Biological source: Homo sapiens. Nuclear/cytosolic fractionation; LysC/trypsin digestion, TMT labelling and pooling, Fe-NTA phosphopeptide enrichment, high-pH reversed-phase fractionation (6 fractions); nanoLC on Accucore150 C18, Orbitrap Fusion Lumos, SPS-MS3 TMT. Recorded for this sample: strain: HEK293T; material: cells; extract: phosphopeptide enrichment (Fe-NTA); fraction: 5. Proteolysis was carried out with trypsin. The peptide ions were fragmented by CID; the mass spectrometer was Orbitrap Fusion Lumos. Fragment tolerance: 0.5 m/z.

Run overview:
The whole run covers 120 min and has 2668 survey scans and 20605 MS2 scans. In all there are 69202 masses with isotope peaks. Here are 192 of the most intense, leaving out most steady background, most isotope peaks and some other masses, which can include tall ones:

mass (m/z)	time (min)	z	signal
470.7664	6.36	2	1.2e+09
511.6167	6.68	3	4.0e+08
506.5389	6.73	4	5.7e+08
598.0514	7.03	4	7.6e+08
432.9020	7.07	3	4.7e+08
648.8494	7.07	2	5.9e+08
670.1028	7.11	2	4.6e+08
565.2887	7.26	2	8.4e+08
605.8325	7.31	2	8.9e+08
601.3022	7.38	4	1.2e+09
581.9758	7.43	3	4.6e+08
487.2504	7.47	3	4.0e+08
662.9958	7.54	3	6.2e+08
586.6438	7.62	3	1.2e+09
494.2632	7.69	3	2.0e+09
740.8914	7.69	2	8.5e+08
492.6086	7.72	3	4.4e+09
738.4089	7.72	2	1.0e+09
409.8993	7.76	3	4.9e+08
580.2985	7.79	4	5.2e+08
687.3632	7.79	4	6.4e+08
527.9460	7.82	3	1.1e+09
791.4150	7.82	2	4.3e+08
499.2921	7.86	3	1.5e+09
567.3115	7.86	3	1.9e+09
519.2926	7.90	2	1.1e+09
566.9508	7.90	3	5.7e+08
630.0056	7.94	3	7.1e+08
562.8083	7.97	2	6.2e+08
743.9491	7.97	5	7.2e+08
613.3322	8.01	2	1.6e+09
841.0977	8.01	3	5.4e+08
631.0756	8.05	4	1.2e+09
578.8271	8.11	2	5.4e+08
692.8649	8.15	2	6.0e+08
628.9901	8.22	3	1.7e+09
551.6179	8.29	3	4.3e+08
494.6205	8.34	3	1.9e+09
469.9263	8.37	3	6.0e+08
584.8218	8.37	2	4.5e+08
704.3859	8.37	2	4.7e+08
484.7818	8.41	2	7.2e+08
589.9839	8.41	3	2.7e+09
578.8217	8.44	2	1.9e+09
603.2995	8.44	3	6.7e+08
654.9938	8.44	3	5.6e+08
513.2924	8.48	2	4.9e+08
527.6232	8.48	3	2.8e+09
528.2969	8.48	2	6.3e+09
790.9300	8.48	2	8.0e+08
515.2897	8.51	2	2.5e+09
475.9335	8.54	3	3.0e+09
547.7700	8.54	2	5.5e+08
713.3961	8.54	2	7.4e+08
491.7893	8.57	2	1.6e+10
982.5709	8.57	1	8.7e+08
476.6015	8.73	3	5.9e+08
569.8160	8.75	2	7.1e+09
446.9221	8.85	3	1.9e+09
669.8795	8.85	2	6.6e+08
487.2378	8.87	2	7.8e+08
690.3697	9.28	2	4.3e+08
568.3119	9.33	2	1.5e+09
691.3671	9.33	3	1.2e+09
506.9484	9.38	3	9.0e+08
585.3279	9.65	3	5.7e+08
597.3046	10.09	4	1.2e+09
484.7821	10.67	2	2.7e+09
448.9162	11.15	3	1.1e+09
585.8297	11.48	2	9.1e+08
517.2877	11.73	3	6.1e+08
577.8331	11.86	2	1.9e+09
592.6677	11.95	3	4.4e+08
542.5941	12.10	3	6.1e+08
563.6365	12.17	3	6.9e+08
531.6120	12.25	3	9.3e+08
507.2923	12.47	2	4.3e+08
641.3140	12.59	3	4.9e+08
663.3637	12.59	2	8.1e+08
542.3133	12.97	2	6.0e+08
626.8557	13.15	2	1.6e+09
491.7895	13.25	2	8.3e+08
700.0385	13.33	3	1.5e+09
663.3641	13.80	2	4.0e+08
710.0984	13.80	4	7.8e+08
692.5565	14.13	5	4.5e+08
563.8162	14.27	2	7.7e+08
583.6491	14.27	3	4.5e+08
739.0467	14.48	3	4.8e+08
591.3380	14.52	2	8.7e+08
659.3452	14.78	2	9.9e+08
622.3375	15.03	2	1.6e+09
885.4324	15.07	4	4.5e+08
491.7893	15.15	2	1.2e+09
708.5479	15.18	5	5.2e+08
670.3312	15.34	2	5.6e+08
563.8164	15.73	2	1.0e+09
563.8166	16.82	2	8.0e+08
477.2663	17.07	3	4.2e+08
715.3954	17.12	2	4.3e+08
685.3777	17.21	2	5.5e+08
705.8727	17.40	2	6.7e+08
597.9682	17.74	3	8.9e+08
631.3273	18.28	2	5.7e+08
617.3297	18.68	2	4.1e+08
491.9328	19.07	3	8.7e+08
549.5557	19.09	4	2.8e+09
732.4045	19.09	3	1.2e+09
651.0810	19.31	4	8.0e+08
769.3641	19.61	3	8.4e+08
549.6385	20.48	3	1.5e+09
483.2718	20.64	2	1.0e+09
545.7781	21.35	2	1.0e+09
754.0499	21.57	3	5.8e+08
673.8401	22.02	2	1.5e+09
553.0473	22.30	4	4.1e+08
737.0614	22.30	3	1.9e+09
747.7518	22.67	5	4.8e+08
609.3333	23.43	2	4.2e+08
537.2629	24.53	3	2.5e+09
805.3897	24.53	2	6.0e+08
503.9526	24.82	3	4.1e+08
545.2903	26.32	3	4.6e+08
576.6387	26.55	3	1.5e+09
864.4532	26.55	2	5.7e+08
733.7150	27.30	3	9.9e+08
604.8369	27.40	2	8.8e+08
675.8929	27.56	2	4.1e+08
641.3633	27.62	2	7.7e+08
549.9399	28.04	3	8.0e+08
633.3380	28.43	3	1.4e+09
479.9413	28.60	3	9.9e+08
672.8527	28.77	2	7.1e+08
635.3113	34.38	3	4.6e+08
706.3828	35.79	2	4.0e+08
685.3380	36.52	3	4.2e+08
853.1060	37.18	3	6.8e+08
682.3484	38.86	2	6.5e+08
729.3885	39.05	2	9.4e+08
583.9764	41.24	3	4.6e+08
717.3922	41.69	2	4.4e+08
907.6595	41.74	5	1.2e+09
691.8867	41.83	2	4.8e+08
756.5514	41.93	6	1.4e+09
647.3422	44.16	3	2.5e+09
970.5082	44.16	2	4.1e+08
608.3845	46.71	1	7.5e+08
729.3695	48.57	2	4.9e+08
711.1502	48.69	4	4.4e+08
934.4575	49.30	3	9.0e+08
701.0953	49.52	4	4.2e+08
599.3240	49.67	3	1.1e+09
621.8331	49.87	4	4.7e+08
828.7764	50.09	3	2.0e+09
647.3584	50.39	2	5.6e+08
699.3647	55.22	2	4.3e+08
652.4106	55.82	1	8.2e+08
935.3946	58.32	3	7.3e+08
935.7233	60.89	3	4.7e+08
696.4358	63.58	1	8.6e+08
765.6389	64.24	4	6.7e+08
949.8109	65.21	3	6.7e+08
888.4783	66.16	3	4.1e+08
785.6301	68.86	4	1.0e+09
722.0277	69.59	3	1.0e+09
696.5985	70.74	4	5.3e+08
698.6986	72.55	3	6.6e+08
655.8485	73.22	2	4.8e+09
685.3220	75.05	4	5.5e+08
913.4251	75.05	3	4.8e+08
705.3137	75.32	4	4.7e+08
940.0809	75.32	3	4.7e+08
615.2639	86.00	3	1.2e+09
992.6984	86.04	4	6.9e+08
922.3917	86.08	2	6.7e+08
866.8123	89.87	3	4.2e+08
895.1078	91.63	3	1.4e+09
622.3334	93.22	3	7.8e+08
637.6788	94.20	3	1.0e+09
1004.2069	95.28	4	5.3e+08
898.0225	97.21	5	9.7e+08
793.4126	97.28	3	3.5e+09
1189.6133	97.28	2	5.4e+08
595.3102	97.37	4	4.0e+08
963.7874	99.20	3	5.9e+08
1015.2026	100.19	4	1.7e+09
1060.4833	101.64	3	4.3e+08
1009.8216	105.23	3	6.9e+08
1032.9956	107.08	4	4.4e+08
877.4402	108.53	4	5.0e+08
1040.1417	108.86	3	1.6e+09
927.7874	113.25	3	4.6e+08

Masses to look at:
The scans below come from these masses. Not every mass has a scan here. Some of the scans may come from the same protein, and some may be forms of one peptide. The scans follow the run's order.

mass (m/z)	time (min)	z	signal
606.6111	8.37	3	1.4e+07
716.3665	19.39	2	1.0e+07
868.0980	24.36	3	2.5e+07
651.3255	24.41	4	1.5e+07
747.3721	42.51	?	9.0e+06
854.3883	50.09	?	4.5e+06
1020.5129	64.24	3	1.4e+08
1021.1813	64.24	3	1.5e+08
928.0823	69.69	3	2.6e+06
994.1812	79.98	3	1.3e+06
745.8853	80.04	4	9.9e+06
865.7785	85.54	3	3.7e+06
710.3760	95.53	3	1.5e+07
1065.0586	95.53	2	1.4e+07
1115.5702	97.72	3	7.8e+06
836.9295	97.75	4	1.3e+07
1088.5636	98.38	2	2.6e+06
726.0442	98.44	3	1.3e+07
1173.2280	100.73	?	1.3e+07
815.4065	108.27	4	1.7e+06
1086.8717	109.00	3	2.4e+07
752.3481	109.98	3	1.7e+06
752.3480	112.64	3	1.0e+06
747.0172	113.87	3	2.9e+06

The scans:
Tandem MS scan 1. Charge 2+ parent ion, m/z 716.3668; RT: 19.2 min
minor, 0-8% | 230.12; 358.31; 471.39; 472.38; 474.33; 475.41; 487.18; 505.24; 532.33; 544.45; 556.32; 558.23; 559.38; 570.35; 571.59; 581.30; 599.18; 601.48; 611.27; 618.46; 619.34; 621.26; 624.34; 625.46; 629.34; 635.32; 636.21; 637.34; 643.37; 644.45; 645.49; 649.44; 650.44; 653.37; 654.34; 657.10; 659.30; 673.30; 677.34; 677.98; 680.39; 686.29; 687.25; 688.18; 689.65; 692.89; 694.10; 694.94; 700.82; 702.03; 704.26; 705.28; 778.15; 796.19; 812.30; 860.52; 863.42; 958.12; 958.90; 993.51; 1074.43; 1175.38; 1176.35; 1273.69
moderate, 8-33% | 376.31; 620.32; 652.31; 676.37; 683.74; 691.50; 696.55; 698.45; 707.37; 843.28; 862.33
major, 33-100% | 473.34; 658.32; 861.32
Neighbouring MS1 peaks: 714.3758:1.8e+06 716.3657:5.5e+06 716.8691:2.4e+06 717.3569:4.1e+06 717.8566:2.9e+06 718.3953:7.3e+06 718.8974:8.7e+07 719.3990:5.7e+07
Possible identities:
1. (+229.16)-QFDAST(+79.97)PK(+229.16)	0.99
Source protein: DNA excision repair protein ERCC-6-like (ERCC6L, Q2NKX8)
Assignments: y2 473.34; b6-H3PO4 861.32; b3 620.32; precursor-H2O^2 707.37; b4 691.50; y1 376.31; b6-H3PO4 isotope 862.33; y5 812.30; y3-H3PO4 556.32; y2 isotope 474.33; y4-H3PO4 643.37; b3 isotope 621.26

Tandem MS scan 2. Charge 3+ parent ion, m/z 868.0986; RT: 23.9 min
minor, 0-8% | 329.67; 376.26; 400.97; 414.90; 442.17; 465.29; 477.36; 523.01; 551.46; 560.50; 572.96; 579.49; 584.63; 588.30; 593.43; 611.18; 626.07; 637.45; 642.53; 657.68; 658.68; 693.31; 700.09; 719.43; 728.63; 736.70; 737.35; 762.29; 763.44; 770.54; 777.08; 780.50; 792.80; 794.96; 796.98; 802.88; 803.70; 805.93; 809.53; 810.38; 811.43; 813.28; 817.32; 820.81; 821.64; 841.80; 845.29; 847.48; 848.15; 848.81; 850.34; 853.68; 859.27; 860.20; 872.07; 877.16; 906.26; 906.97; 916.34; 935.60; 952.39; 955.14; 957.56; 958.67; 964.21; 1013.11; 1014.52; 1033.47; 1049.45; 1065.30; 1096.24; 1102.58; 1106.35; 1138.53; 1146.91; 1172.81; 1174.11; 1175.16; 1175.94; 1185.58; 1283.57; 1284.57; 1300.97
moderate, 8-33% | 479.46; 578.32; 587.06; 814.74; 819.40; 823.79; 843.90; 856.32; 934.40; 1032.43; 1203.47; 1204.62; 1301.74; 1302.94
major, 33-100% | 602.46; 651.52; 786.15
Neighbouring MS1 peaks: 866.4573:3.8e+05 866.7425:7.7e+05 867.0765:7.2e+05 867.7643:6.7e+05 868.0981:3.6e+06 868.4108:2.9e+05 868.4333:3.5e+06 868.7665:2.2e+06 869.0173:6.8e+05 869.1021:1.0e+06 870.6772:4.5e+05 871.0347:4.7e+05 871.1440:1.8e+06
Possible identities:
1. (+229.16)-K(+229.16)AGLESGAEPGDGDS(+79.97)DTTK(+229.16)	0.99
Source protein: H/ACA ribonucleoprotein complex subunit DKC1 (DKC1, O60832)
Assignments: b9^2 or y10^2 651.52; b12^2 786.15; y10-H3PO4^2 or y9^2 602.46; b9 1301.74; b8^2 587.06; y10-H3PO4 1203.47; y3 578.32; y7-H3PO4 934.40; y7 1032.43; y14^2 823.79; b5^2 479.46; b7^2 551.46; y5-H3PO4 762.29; b16^2 1013.11; b11^2 728.63; b6^2 523.01; b8 1172.81; b10^2 700.09; y4 693.31; y7 isotope 1033.47; y1 376.26; y2 477.36; b5 957.56; y3 isotope 579.49; b14^2 872.07; b5 isotope 958.67; y5-H3PO4 isotope 763.44

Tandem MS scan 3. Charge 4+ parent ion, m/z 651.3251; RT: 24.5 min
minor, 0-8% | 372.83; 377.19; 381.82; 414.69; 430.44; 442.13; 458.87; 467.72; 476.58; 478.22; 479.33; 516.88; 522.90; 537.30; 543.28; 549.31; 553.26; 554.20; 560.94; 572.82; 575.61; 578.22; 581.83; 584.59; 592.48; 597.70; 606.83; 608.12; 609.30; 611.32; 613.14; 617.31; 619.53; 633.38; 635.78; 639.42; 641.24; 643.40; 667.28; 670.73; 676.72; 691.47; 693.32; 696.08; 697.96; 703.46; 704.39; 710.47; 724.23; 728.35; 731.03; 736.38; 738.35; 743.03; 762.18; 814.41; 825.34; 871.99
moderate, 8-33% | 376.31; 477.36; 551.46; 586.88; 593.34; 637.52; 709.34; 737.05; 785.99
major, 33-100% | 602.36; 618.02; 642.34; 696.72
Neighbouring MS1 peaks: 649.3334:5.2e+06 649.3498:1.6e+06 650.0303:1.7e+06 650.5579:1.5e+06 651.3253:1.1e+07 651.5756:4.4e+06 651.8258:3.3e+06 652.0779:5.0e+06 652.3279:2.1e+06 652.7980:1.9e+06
Same neutral mass as scan 2, in a different charge state. Shared peaks include scan 2's b7^2, b8^2, b12^2, b14^2, y1 and y2.
Possible identities:
1. (+229.16)-K(+229.16)AGLESGAEPGDGDS(+79.97)DTTK(+229.16)	0.95
Source protein: H/ACA ribonucleoprotein complex subunit DKC1 (DKC1, O60832)
Assignments: b9-H2O^2 or y10-H2O^2 642.34; y10-H3PO4^2 or y9^2 602.36; b8^2 586.88; y2 477.36; b7^2 551.46; b12^2 785.99; y1 376.31; y13-H3PO4^2 731.03; b14^2 871.99; y1 isotope 377.19; y2 isotope 478.22

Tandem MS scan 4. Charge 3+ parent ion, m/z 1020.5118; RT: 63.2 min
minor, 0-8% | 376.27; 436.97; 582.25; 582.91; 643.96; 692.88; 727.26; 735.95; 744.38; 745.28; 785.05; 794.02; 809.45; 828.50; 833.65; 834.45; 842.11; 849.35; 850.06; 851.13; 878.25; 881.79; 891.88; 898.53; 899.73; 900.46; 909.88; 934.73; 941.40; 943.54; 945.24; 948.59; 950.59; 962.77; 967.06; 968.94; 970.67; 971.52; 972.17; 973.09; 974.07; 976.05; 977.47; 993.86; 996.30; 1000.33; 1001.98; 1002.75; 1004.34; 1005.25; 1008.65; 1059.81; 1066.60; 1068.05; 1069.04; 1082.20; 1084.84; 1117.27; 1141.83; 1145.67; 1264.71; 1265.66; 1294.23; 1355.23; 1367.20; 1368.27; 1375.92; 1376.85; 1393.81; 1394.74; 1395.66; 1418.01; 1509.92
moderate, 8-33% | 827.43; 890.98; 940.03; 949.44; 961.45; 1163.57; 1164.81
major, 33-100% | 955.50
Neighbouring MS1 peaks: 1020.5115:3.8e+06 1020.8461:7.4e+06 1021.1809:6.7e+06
Possible identities:
1. (+229.16)-K(+229.16)RESES(+79.97)ES(+79.97)DETPPAAPQLIK(+229.16)	0.60
2. (+229.16)-K(+229.16)RES(+79.97)ESES(+79.97)DETPPAAPQLIK(+229.16)	0.35
These differ only in where the modification sits.
Source protein: H/ACA ribonucleoprotein complex subunit DKC1 (DKC1, O60832)
Assignments, taking the likeliest candidate: b11-H2O^2 940.03; y9 1163.57; y5 827.43; b15-H3PO4^2 1068.05; b9-H3PO4^2 785.05; y9^2 582.25; b15^2 1117.27; y5 isotope 828.50; y11 1393.81

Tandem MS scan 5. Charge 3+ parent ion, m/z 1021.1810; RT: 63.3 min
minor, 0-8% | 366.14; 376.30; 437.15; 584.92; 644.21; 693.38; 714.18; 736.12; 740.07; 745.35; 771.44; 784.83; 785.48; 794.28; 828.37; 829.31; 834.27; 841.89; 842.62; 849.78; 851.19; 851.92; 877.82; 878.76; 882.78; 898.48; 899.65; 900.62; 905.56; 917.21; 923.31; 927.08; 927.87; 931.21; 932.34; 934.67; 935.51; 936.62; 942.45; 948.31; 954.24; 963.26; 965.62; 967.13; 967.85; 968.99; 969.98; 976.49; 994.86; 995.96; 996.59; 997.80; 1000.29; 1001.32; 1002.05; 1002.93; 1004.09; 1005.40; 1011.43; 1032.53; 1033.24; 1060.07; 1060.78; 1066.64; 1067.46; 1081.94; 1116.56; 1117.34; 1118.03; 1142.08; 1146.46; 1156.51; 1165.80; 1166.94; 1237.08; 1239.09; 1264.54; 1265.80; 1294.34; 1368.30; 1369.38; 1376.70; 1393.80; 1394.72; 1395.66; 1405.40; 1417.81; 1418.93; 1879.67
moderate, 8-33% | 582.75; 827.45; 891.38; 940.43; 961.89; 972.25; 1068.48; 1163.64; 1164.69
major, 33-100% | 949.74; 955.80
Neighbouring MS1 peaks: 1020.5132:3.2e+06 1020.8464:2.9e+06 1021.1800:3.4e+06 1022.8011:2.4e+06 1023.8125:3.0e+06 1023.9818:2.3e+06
Possible identities:
1. (+229.16)-K(+229.16)RESES(+79.97)ES(+79.97)DETPPAAPQLIK(+229.16) isolated at M+2	0.35
2. (+229.16)-K(+229.16)RES(+79.97)ESES(+79.97)DETPPAAPQLIK(+229.16) isolated at M+2	0.30
3. (+229.16)-K(+229.16)RES(+79.97)ES(+79.97)ESDETPPAAPQLIK(+229.16) isolated at M+2	0.20
4. (+229.16)-K(+229.16)RESES(+79.97)ESDET(+79.97)PPAAPQLIK(+229.16) isolated at M+2	0.05
These differ only in where the modification sits.
Source protein: H/ACA ribonucleoprotein complex subunit DKC1 (DKC1, O60832)
Assignments, taking the likeliest candidate: y9^2 582.75; y9 1163.64; y5 827.45; b15-H3PO4^2 1068.48; y13-H2O^2 829.31; y10 1264.54; b10-H3PO4^2 849.78; b9-H3PO4^2 784.83; y1 376.30; b4-NH3 942.45; b16-H3PO4^2 1116.56

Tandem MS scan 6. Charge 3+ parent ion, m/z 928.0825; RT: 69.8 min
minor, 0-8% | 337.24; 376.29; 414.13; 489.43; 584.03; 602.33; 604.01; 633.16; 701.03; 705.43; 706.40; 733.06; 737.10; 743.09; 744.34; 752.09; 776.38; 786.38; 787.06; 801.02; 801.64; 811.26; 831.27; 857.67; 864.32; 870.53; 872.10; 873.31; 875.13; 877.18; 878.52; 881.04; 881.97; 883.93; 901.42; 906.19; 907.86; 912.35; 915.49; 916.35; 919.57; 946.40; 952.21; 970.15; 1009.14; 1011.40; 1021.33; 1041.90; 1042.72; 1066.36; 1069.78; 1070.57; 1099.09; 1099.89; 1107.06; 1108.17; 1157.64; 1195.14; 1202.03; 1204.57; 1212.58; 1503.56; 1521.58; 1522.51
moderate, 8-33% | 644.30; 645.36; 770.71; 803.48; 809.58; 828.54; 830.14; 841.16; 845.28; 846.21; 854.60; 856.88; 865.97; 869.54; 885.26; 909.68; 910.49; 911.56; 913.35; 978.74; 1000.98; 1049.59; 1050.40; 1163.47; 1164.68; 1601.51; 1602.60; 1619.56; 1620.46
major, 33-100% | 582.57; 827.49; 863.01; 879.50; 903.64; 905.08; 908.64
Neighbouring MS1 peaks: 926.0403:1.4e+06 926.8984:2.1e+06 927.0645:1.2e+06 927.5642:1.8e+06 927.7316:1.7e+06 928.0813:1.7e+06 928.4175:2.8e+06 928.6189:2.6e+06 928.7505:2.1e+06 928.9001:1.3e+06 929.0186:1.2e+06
Possible identities:
1. (+229.16)-RES(+79.97)ESES(+79.97)DET(+79.97)PPAAPQLIK(+229.16)	0.25
2. (+229.16)-RES(+79.97)ES(+79.97)ES(+79.97)DETPPAAPQLIK(+229.16)	0.20
3. (+229.16)-RES(+79.97)ES(+79.97)ESDET(+79.97)PPAAPQLIK(+229.16)	0.10
4. (+229.16)-RESES(+79.97)ES(+79.97)DET(+79.97)PPAAPQLIK(+229.16)	0.05
These differ only in where the modification sits.
Source protein: H/ACA ribonucleoprotein complex subunit DKC1 (DKC1, O60832), if the peptide is right
Assignments, taking the likeliest candidate: y9^2 582.57; y5 827.49; y13-H2O^2 869.54; b10-H2O 1601.51; y5 isotope 828.54; b10 isotope 1620.46; b14^2 978.74; b10 1619.56; b10-H2O isotope 1602.60; y8-NH3 1049.59; y13^2 878.52; y3 602.33; y1 376.29; b4 811.26; y2 489.43; b10-H3PO4 1521.58

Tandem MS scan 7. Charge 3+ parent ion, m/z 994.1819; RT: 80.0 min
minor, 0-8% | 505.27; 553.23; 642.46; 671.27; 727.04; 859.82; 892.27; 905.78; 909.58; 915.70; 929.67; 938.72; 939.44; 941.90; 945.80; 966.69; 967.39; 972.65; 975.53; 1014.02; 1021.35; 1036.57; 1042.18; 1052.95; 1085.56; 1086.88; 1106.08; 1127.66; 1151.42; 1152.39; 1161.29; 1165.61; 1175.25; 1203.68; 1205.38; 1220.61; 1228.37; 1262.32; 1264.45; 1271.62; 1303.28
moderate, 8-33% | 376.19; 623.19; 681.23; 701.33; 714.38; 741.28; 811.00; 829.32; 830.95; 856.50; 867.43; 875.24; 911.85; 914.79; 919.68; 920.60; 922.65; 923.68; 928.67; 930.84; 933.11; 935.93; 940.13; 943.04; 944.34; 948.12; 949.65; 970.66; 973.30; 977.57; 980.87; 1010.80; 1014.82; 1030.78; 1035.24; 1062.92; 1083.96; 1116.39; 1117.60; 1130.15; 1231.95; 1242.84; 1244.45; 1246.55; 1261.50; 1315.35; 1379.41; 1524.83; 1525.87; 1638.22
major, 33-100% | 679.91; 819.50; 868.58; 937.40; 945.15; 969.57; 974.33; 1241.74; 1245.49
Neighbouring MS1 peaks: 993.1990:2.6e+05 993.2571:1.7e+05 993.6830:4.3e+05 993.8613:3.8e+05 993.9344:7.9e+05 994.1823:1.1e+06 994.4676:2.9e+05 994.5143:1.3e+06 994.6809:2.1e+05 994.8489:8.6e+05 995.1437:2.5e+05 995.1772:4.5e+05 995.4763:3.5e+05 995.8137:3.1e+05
Possible identities:
1. (+229.16)-SHVSSEPYEPIS(+79.97)PPQVPVVHEK(+229.16)	0.99
Source protein: Nuclear receptor corepressor 1 (NCOR1, O75376)
Assignments: y10^2 679.91; y6 937.40; y13-H3PO4^2 or y12^2 819.50; b9 1245.49; y13^2 868.58; b6 856.50; y16^2 1062.92; y11-H3PO4^2 714.38; b9 isotope 1246.55; b8 1116.39; b16-H3PO4^2 or b15^2 973.30; y9 1261.50; y4 741.28; y1 376.19; y15^2 1014.82; y14^2 933.11; y7 1036.57; b3 553.23; y2 505.27; y19-H3PO4^2 1165.61; y17^2 1127.66; y9 isotope 1262.32; b21^2 1303.28; y3 642.46

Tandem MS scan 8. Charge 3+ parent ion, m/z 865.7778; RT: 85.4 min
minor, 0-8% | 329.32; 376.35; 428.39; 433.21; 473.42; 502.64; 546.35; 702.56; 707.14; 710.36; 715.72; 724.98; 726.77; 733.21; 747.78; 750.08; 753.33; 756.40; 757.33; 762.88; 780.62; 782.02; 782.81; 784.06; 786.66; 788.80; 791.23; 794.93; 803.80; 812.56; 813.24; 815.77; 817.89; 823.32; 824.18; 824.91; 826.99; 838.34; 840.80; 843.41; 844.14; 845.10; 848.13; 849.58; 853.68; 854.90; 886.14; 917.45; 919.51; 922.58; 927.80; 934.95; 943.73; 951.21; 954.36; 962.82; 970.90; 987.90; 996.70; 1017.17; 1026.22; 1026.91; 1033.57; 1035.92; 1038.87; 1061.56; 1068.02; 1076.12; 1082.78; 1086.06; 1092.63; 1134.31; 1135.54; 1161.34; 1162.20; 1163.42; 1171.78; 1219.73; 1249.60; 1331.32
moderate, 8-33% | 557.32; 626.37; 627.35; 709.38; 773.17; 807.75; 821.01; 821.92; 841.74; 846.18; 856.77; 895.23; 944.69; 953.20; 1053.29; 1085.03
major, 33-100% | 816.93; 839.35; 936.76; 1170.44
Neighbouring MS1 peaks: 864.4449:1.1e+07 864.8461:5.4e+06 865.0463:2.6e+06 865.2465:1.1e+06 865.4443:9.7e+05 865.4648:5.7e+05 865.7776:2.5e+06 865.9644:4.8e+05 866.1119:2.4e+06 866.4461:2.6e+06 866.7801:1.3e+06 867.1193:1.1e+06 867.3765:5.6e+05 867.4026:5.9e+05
Possible identities:
1. (+229.16)-VVES(+79.97)PDFSK(+229.16)DEDYLGK(+229.16)	0.65
2. (+229.16)-VVESPDFS(+79.97)K(+229.16)DEDYLGK(+229.16)	0.35
These differ only in where the modification sits.
Source protein: SEC23-interacting protein (SEC23IP, Q9Y6Y8)
Assignments, taking the likeliest candidate: y12^2 936.76; b8 1170.44; y4 709.38; b12-H3PO4^2 895.23; b4-H3PO4 626.37; y6 953.20; b10-H3PO4^2 773.17; b4-H3PO4 isotope 627.35; b3 557.32; b6-H3PO4 838.34; b1 329.32; y4 isotope 710.36; b2 428.39; y6 isotope 954.36; y3 546.35; y2 433.21; b15-H3PO4^2 1061.56; y1 376.35

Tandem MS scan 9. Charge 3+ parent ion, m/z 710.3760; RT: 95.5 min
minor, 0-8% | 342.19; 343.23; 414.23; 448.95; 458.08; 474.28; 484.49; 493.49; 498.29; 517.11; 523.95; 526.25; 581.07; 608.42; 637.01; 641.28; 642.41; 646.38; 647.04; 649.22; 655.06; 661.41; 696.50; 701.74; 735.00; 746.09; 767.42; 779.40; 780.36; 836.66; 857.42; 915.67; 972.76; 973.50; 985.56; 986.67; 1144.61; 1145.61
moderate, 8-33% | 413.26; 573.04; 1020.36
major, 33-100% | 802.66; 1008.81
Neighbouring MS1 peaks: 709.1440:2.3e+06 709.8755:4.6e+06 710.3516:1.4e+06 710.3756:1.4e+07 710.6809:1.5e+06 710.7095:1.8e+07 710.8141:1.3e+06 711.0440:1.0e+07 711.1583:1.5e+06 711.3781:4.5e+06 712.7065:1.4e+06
Possible identities:
1. (+229.16)-SSVGTPVGAPLS(+79.97)PVLDPAR	0.90
Source protein: Zinc finger protein ZIC 5 (ZIC5, Q96T25)
Assignments: y10^2 573.04; b9 985.56; b9^2 493.49; y10 1144.61; y12^2 637.01; b9 isotope 986.67; b5 661.41; y7 767.42; y10 isotope 1145.61

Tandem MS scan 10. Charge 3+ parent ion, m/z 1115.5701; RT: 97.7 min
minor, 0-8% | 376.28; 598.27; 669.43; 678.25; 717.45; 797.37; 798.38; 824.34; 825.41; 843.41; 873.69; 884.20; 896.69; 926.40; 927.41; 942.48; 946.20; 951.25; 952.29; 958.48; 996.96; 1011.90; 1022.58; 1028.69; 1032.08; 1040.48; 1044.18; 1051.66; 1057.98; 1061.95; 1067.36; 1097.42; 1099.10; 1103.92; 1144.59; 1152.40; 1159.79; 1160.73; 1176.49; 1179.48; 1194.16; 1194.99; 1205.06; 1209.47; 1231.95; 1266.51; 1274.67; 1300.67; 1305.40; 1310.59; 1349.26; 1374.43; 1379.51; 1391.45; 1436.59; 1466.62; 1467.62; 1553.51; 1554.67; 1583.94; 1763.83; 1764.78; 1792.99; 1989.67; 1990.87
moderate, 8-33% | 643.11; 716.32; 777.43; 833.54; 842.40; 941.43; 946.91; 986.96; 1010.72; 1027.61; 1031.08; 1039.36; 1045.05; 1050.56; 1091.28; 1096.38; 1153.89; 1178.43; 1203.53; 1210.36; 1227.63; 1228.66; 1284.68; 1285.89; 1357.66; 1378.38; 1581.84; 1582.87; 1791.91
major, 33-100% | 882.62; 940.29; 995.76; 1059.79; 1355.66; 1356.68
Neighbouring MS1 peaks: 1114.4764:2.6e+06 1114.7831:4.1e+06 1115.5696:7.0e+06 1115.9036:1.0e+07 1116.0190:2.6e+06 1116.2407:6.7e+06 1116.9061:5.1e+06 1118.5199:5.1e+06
Possible identities:
1. (+229.16)-PSALAQETSLGAPEPLSGEQLVGS(+79.97)PQDK(+229.16)	0.99
Source protein: DNA excision repair protein ERCC-6-like (ERCC6L, Q2NKX8)
Assignments: y16^2 995.76; b12 1355.66; y14^2 882.62; b12 isotope 1356.68; y18^2 1059.79; y6 940.29; b10 1227.63; b21^2 1153.89; y6-H3PO4 842.40; b22^2 1203.53; b14 1581.84; y4 716.32; b10 isotope 1228.66; b14 isotope 1582.87; y18-H2O^2 1050.56; y15^2 946.91; y17^2 1031.08; y14-H3PO4^2 833.54; b11 1284.68; y21^2 1210.36; y18-H3PO4^2 1010.72; y16-NH3^2 or y16-H2O^2 986.96; y12^2 777.43; y7 1039.36; b8 1027.61; b16 1791.91; y6-H3PO4 isotope 843.41; b16 isotope 1792.99; y1 376.28; y4 isotope 717.45; b7 926.40; b4 598.27; b22-H2O^2 1194.16; b6 797.37; b5 669.43; y11 1466.62; b8 isotope 1028.69; b21-H2O^2 1144.59; y11 isotope 1467.62; y7 isotope 1040.48; b7 isotope 927.41; y22^2 1274.67; y14 1763.83; b6 isotope 798.38; y14 isotope 1764.78

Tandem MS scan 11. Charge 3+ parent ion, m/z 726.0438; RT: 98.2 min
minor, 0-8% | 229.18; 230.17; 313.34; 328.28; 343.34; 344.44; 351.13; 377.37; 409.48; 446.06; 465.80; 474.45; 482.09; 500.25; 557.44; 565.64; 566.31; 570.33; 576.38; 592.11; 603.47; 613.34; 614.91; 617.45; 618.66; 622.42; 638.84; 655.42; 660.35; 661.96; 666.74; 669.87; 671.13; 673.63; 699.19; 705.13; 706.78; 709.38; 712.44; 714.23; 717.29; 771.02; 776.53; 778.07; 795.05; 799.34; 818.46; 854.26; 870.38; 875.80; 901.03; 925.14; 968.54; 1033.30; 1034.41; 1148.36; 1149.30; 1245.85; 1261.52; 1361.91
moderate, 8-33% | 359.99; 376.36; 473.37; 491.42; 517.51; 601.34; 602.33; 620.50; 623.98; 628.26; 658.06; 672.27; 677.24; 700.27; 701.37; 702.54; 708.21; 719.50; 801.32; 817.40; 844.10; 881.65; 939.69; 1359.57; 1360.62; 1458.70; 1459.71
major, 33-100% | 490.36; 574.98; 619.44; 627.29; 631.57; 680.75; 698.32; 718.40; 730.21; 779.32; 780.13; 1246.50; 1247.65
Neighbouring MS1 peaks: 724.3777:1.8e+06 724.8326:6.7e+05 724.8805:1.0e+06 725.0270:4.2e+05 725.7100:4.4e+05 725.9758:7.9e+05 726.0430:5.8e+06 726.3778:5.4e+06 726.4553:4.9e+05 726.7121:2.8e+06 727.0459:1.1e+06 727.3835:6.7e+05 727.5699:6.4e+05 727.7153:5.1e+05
Possible identities:
1. (+229.16)-LTLDES(+79.97)YDLVVENK(+229.16)	0.99
Source protein: SEC23-interacting protein (SEC23IP, Q9Y6Y8)
Assignments: b9^2 or b10-H3PO4^2 680.75; y4 718.40; y3 619.44; y2 490.36; b11^2 779.32; b8-H3PO4^2 574.98; b8 1246.50; b10^2 730.21; b9-H3PO4^2 631.57; b8 isotope 1247.65; b8^2 623.98; b12^2 844.10; y4 isotope 719.50; y4-NH3 701.37; y1 376.36; b9 1359.57; b9 isotope 1360.62; y3-NH3 602.33; y3 isotope 620.50; y5 817.40; b7-H3PO4^2 517.51; y2-NH3 473.37; y2 isotope 491.42; y4-H2O 700.27; b4 672.27; b10 1458.70; b10 isotope 1459.71; b5 or y11-H2O^2 801.32; y4-NH3 isotope 702.54; y4^2 359.99; y3-H2O 601.34; y3-NH3 isotope 603.47; b12-H3PO4^2 795.05; b13^2 901.03; b6-H3PO4 870.38; b6 968.54; y5 isotope 818.46; y1 isotope 377.37; b7^2 566.31; b1 343.34; y2-NH3 isotope 474.45; b9-H3PO4 1261.52

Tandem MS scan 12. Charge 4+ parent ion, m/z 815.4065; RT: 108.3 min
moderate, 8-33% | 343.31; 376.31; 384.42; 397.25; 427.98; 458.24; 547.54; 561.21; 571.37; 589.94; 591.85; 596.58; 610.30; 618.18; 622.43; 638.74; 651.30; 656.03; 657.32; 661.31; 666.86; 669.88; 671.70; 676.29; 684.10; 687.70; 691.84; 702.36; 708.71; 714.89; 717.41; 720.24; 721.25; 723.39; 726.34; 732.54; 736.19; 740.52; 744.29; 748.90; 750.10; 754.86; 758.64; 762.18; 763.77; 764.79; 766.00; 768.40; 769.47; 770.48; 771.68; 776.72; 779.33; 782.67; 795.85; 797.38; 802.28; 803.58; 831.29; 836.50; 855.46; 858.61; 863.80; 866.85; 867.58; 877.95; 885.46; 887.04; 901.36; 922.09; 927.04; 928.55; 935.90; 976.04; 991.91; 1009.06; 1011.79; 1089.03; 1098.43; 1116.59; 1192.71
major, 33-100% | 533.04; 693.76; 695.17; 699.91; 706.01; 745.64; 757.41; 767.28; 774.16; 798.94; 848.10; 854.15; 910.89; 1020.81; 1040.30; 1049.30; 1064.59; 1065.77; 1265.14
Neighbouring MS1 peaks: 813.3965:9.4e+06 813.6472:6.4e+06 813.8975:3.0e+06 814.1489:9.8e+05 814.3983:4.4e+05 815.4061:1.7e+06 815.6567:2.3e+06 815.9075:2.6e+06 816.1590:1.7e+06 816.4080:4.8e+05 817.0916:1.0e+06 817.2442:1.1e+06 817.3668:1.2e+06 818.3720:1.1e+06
Possible identities:
1. (+229.16)-S(+79.97)PPPS(+79.97)PGPLGYSSVGTPVGAPLSPVLDPAR	0.95
Source protein: Zinc finger protein ZIC 5 (ZIC5, Q96T25)
Assignments: y7 767.28; y16^2 774.16; y10 1064.59; y19^2 910.89; y8 854.15; y15^2 745.64; y10 isotope 1065.77; y21^2 1020.81; y7 isotope 768.40; y20^2 991.91; b16-H3PO4^2 887.04; b15^2 885.46; y5 571.37; y12 1192.71; y4 458.24; y18^2 866.85

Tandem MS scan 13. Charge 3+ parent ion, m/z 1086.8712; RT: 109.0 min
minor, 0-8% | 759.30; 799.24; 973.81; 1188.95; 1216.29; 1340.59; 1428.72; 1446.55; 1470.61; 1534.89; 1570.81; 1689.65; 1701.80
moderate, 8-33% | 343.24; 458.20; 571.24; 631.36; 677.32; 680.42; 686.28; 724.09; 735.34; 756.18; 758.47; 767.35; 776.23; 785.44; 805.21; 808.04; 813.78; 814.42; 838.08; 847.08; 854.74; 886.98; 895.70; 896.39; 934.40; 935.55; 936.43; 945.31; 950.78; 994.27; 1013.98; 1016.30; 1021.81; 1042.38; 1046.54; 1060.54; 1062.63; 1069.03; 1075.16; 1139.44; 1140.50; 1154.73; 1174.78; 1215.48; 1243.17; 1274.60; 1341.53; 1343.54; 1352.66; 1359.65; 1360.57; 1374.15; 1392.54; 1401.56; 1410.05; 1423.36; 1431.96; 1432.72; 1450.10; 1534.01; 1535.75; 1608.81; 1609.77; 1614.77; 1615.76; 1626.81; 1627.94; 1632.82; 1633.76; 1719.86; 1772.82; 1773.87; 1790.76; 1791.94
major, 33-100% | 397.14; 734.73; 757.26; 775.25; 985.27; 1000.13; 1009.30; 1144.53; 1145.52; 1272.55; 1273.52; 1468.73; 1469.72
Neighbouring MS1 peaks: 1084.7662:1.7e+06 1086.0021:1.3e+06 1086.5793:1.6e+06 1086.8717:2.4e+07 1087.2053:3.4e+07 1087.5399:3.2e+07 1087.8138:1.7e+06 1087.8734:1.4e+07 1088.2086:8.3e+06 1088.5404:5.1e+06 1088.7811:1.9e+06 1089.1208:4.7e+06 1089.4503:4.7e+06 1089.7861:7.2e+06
The same neutral mass as scan 12, in a different charge state. A modification may sit on another residue here, which would move the fragments between the two sites. Shared peaks include that scan's y4, y5 and y7.
Possible identities:
1. (+229.16)-S(+79.97)PPPSPGPLGYSSVGTPVGAPLS(+79.97)PVLDPAR	0.80
2. (+229.16)-SPPPS(+79.97)PGPLGYSSVGTPVGAPLS(+79.97)PVLDPAR	0.20
These differ only in where the modification sits.
Source protein: Zinc finger protein ZIC 5 (ZIC5, Q96T25)
Assignments, taking the likeliest candidate: y10 1144.53; y10 isotope 1145.52; b18-H2O^2 985.27; y12 1272.55; b5 775.25; y14 1468.73; y12 isotope 1273.52; b5-H2O 757.26; b20-H3PO4^2 1009.30; b1 397.14; y14 isotope 1469.72; b26^2 1401.56; y7 767.35; y8 934.40; b18^2 994.27; y3 343.24; b14 1632.82; b16-H3PO4^2 847.08; b11 1359.65; b26-H3PO4^2 1352.66; b16-H2O^2 886.98; b5 isotope 776.23; y4 458.20; y8 isotope 935.55; y10-H3PO4 1046.54; b16-H2O 1772.82; y16^2 813.78; b16-H2O isotope 1773.87; y15^2 785.44; b11 isotope 1360.57; b9 1139.44; b16^2 896.39; b16 1790.76; y29^2 1431.96; y16 1626.81; b9 isotope 1140.50; y11 1215.48; b5-H3PO4 677.32; b14-H2O 1614.77; b11-H2O 1341.53; y5 571.24; y16-H2O isotope 1609.77; y16-H2O 1608.81; y21^2 1060.54; y19^2 950.78; y11 isotope 1216.29; b19-H3PO4^2 973.81; b12-H2O 1428.72; b12 1446.55; b15 1689.65

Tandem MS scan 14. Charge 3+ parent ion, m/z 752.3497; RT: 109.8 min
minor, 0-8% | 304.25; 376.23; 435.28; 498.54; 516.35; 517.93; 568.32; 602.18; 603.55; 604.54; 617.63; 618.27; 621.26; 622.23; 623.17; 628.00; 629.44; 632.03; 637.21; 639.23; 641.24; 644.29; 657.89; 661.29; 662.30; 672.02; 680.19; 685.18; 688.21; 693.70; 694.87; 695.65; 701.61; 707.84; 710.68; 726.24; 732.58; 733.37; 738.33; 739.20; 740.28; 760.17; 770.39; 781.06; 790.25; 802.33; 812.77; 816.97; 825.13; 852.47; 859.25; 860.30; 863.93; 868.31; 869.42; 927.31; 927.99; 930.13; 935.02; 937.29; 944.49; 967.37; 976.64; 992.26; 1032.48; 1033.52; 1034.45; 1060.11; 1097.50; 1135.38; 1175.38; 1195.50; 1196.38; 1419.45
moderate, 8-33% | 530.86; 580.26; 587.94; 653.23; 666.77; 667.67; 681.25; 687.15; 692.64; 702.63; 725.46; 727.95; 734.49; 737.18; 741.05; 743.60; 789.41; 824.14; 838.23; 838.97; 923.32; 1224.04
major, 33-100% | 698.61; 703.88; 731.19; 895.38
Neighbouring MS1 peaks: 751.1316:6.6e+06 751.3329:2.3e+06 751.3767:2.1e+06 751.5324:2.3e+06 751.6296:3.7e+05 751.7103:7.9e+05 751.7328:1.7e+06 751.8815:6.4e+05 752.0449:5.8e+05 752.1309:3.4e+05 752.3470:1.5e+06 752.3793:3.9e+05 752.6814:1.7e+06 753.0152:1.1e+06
Possible identities:
1. (+229.16)-S(+79.97)LINMVLDHVEDM(+15.99)EER	0.99
Source protein: DNA excision repair protein ERCC-6-like (ERCC6L, Q2NKX8)
Assignments: b10-H3PO4^2 667.67; y4 580.26; y8^2 530.86; y6 824.14; b9^2 666.77; b12-H3PO4^2 789.41; b12^2 838.23; y7 923.32; b4 737.18; y6 isotope 825.13; b6-H3PO4 869.42; b8 1195.50; b5 868.31; y2 304.25; y9 1175.38; b8 isotope 1196.38; b3 623.17; b14-H3PO4^2 927.31; b4 isotope 738.33; b8-H3PO4 1097.50; y13^2 816.97; b5-H3PO4 770.39

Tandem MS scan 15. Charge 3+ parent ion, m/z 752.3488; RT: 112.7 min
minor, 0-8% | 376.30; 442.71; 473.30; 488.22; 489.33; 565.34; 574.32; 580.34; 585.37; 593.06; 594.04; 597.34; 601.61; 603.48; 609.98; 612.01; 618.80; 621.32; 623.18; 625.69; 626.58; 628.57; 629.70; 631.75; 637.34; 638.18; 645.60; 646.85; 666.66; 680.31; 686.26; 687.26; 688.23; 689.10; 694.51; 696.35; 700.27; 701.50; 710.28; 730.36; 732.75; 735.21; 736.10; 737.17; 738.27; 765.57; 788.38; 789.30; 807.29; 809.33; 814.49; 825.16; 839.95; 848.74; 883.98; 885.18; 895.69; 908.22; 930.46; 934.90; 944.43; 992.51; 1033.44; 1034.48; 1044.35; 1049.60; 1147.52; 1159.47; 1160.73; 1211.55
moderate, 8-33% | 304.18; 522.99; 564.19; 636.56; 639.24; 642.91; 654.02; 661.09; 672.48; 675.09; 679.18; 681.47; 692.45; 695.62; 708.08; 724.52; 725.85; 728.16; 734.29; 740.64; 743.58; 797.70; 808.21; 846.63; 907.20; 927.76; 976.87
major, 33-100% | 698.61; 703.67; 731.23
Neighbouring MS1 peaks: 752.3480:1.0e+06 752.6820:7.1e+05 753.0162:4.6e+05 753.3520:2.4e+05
The same precursor as scan 14, but 3 min later. A modification may sit on another residue here, which would move the fragments between the two sites. Recurring here: scan 14's b3, b4 and y2.
Possible identities:
1. (+229.16)-S(+79.97)LINM(+15.99)VLDHVEDMEER	0.99
Source protein: DNA excision repair protein ERCC-6-like (ERCC6L, Q2NKX8)
Assignments: b9^2 675.09; y6 808.21; b14^2 976.87; y4 564.19; y8^2 522.99; b12^2 846.63; b10^2 724.52; y5 679.18; b12-H3PO4^2 797.70; b4-H3PO4 639.24; b14-H3PO4^2 927.76; y7 907.20; y10^2 636.56; y2 304.18; y6 isotope 809.33; b4 737.17; y5 isotope 680.31; y7 isotope 908.22; y8 1044.35; b3 623.18; y9 1159.47; b8 1211.55; y4 isotope 565.34

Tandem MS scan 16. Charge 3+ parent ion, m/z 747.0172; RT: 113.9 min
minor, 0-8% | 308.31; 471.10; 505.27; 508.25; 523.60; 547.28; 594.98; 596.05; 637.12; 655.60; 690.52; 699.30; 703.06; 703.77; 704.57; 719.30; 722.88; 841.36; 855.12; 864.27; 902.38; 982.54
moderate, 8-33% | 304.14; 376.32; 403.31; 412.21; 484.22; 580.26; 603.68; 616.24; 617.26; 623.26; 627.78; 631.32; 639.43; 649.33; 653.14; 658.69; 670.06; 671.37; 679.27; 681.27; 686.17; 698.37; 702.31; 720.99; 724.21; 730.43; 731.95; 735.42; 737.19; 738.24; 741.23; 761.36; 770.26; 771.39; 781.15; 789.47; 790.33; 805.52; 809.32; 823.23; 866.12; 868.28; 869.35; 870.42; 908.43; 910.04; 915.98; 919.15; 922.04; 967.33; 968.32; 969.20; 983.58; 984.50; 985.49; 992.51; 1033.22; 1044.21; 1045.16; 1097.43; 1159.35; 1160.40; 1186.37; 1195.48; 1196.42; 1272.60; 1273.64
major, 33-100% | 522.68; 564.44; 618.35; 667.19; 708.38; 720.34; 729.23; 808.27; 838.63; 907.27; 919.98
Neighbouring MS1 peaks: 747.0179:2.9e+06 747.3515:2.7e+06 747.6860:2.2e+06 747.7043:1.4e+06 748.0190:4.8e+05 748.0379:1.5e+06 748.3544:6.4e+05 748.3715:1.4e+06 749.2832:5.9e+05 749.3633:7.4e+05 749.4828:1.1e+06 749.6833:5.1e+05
Compared with scan 15, the neutral mass is about 15.99 Da lighter. Shared peaks include that scan's b3, y2, y5, y6, y7, y8^2 and y9. Shifted by that mass, divided by the ion's charge: scan 15's b8 to 1195.48, b12^2 to 838.63.
Possible identities:
1. (+229.16)-S(+79.97)LINMVLDHVEDMEER	0.99
Source protein: DNA excision repair protein ERCC-6-like (ERCC6L, Q2NKX8)
Assignments: y6 808.27; b9^2 or b10-H3PO4^2 667.19; b12^2 838.63; y7 907.27; y8^2 522.68; b12-H3PO4^2 789.47; y2 304.14; b8 1195.48; y7 isotope 908.43; b5 868.28; y9^2 580.26; y6 isotope 809.32; b14^2 968.32; b5 isotope 869.35; b6 967.33; b8 isotope 1196.42; b4-H3PO4 639.43; b11^2 781.15; y5 679.27; y9 1159.35; b11-H3PO4^2 731.95; b3 623.26; precursor-H2O^3 741.23; y10 isotope 1273.64; y10 1272.60; b15^2 1033.22; y15^2 922.04; b2-H3PO4 412.21; y11^2 686.17; b4-H2O 719.30; b7-H3PO4 982.54; b13-H3PO4^2 855.12

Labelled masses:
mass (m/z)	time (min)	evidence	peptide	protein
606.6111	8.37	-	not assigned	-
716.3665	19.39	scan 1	(+229.16)-QFDAST(+79.97)PK(+229.16)	ERCC6L
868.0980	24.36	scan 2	(+229.16)-K(+229.16)AGLESGAEPGDGDS(+79.97)DTTK(+229.16)	DKC1
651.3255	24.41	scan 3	(+229.16)-K(+229.16)AGLESGAEPGDGDS(+79.97)DTTK(+229.16)	DKC1
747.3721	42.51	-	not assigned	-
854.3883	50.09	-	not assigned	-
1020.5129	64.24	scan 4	(+229.16)-K(+229.16)RESES(+79.97)ES(+79.97)DETPPAAPQLIK(+229.16) (site uncertain)	DKC1
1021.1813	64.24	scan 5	(+229.16)-K(+229.16)RESES(+79.97)ES(+79.97)DETPPAAPQLIK(+229.16) isolated at M+2 (site uncertain)	DKC1
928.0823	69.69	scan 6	(+229.16)-RES(+79.97)ESES(+79.97)DET(+79.97)PPAAPQLIK(+229.16) (only a guess)	DKC1, if the peptide is right
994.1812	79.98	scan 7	(+229.16)-SHVSSEPYEPIS(+79.97)PPQVPVVHEK(+229.16)	NCOR1
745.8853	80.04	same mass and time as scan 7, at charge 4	(+229.16)-SHVSSEPYEPIS(+79.97)PPQVPVVHEK(+229.16)	NCOR1
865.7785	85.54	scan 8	(+229.16)-VVES(+79.97)PDFSK(+229.16)DEDYLGK(+229.16) (site uncertain)	SEC23IP
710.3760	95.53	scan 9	(+229.16)-SSVGTPVGAPLS(+79.97)PVLDPAR	ZIC5
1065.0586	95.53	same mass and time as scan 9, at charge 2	(+229.16)-SSVGTPVGAPLS(+79.97)PVLDPAR	ZIC5
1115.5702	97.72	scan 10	(+229.16)-PSALAQETSLGAPEPLSGEQLVGS(+79.97)PQDK(+229.16)	ERCC6L
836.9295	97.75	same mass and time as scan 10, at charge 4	(+229.16)-PSALAQETSLGAPEPLSGEQLVGS(+79.97)PQDK(+229.16)	ERCC6L
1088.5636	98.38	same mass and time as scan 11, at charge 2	(+229.16)-LTLDES(+79.97)YDLVVENK(+229.16)	SEC23IP
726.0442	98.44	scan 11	(+229.16)-LTLDES(+79.97)YDLVVENK(+229.16)	SEC23IP
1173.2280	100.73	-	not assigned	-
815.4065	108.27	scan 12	(+229.16)-S(+79.97)PPPS(+79.97)PGPLGYSSVGTPVGAPLSPVLDPAR	ZIC5
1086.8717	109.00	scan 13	(+229.16)-S(+79.97)PPPSPGPLGYSSVGTPVGAPLS(+79.97)PVLDPAR (site uncertain)	ZIC5
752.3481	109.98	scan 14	(+229.16)-S(+79.97)LINMVLDHVEDM(+15.99)EER	ERCC6L
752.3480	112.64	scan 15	(+229.16)-S(+79.97)LINM(+15.99)VLDHVEDMEER	ERCC6L
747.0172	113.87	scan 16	(+229.16)-S(+79.97)LINMVLDHVEDMEER	ERCC6L

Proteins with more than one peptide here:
- Scans 1, 10, 14, 15 and 16: 3 peptides of DNA excision repair protein ERCC-6-like (ERCC6L, Q2NKX8). These scans cover residues 1058-1065, 1098-1113 and 1165-1192 of its 1250 residues.
- Scans 2, 3, 4 and 5: 2 peptides of H/ACA ribonucleoprotein complex subunit DKC1 (DKC1, O60832). These scans cover residues 448-467 and 480-498 of its 514 residues. Scan 6 may belong here too.
- Scans 8 and 11: 2 peptides of SEC23-interacting protein (SEC23IP, Q9Y6Y8). These scans cover residues 631-644 and 923-938 of its 1000 residues.
- Scans 9, 12 and 13: 2 peptides of Zinc finger protein ZIC 5 (ZIC5, Q96T25). These scans cover residues 554-583 of its 639 residues.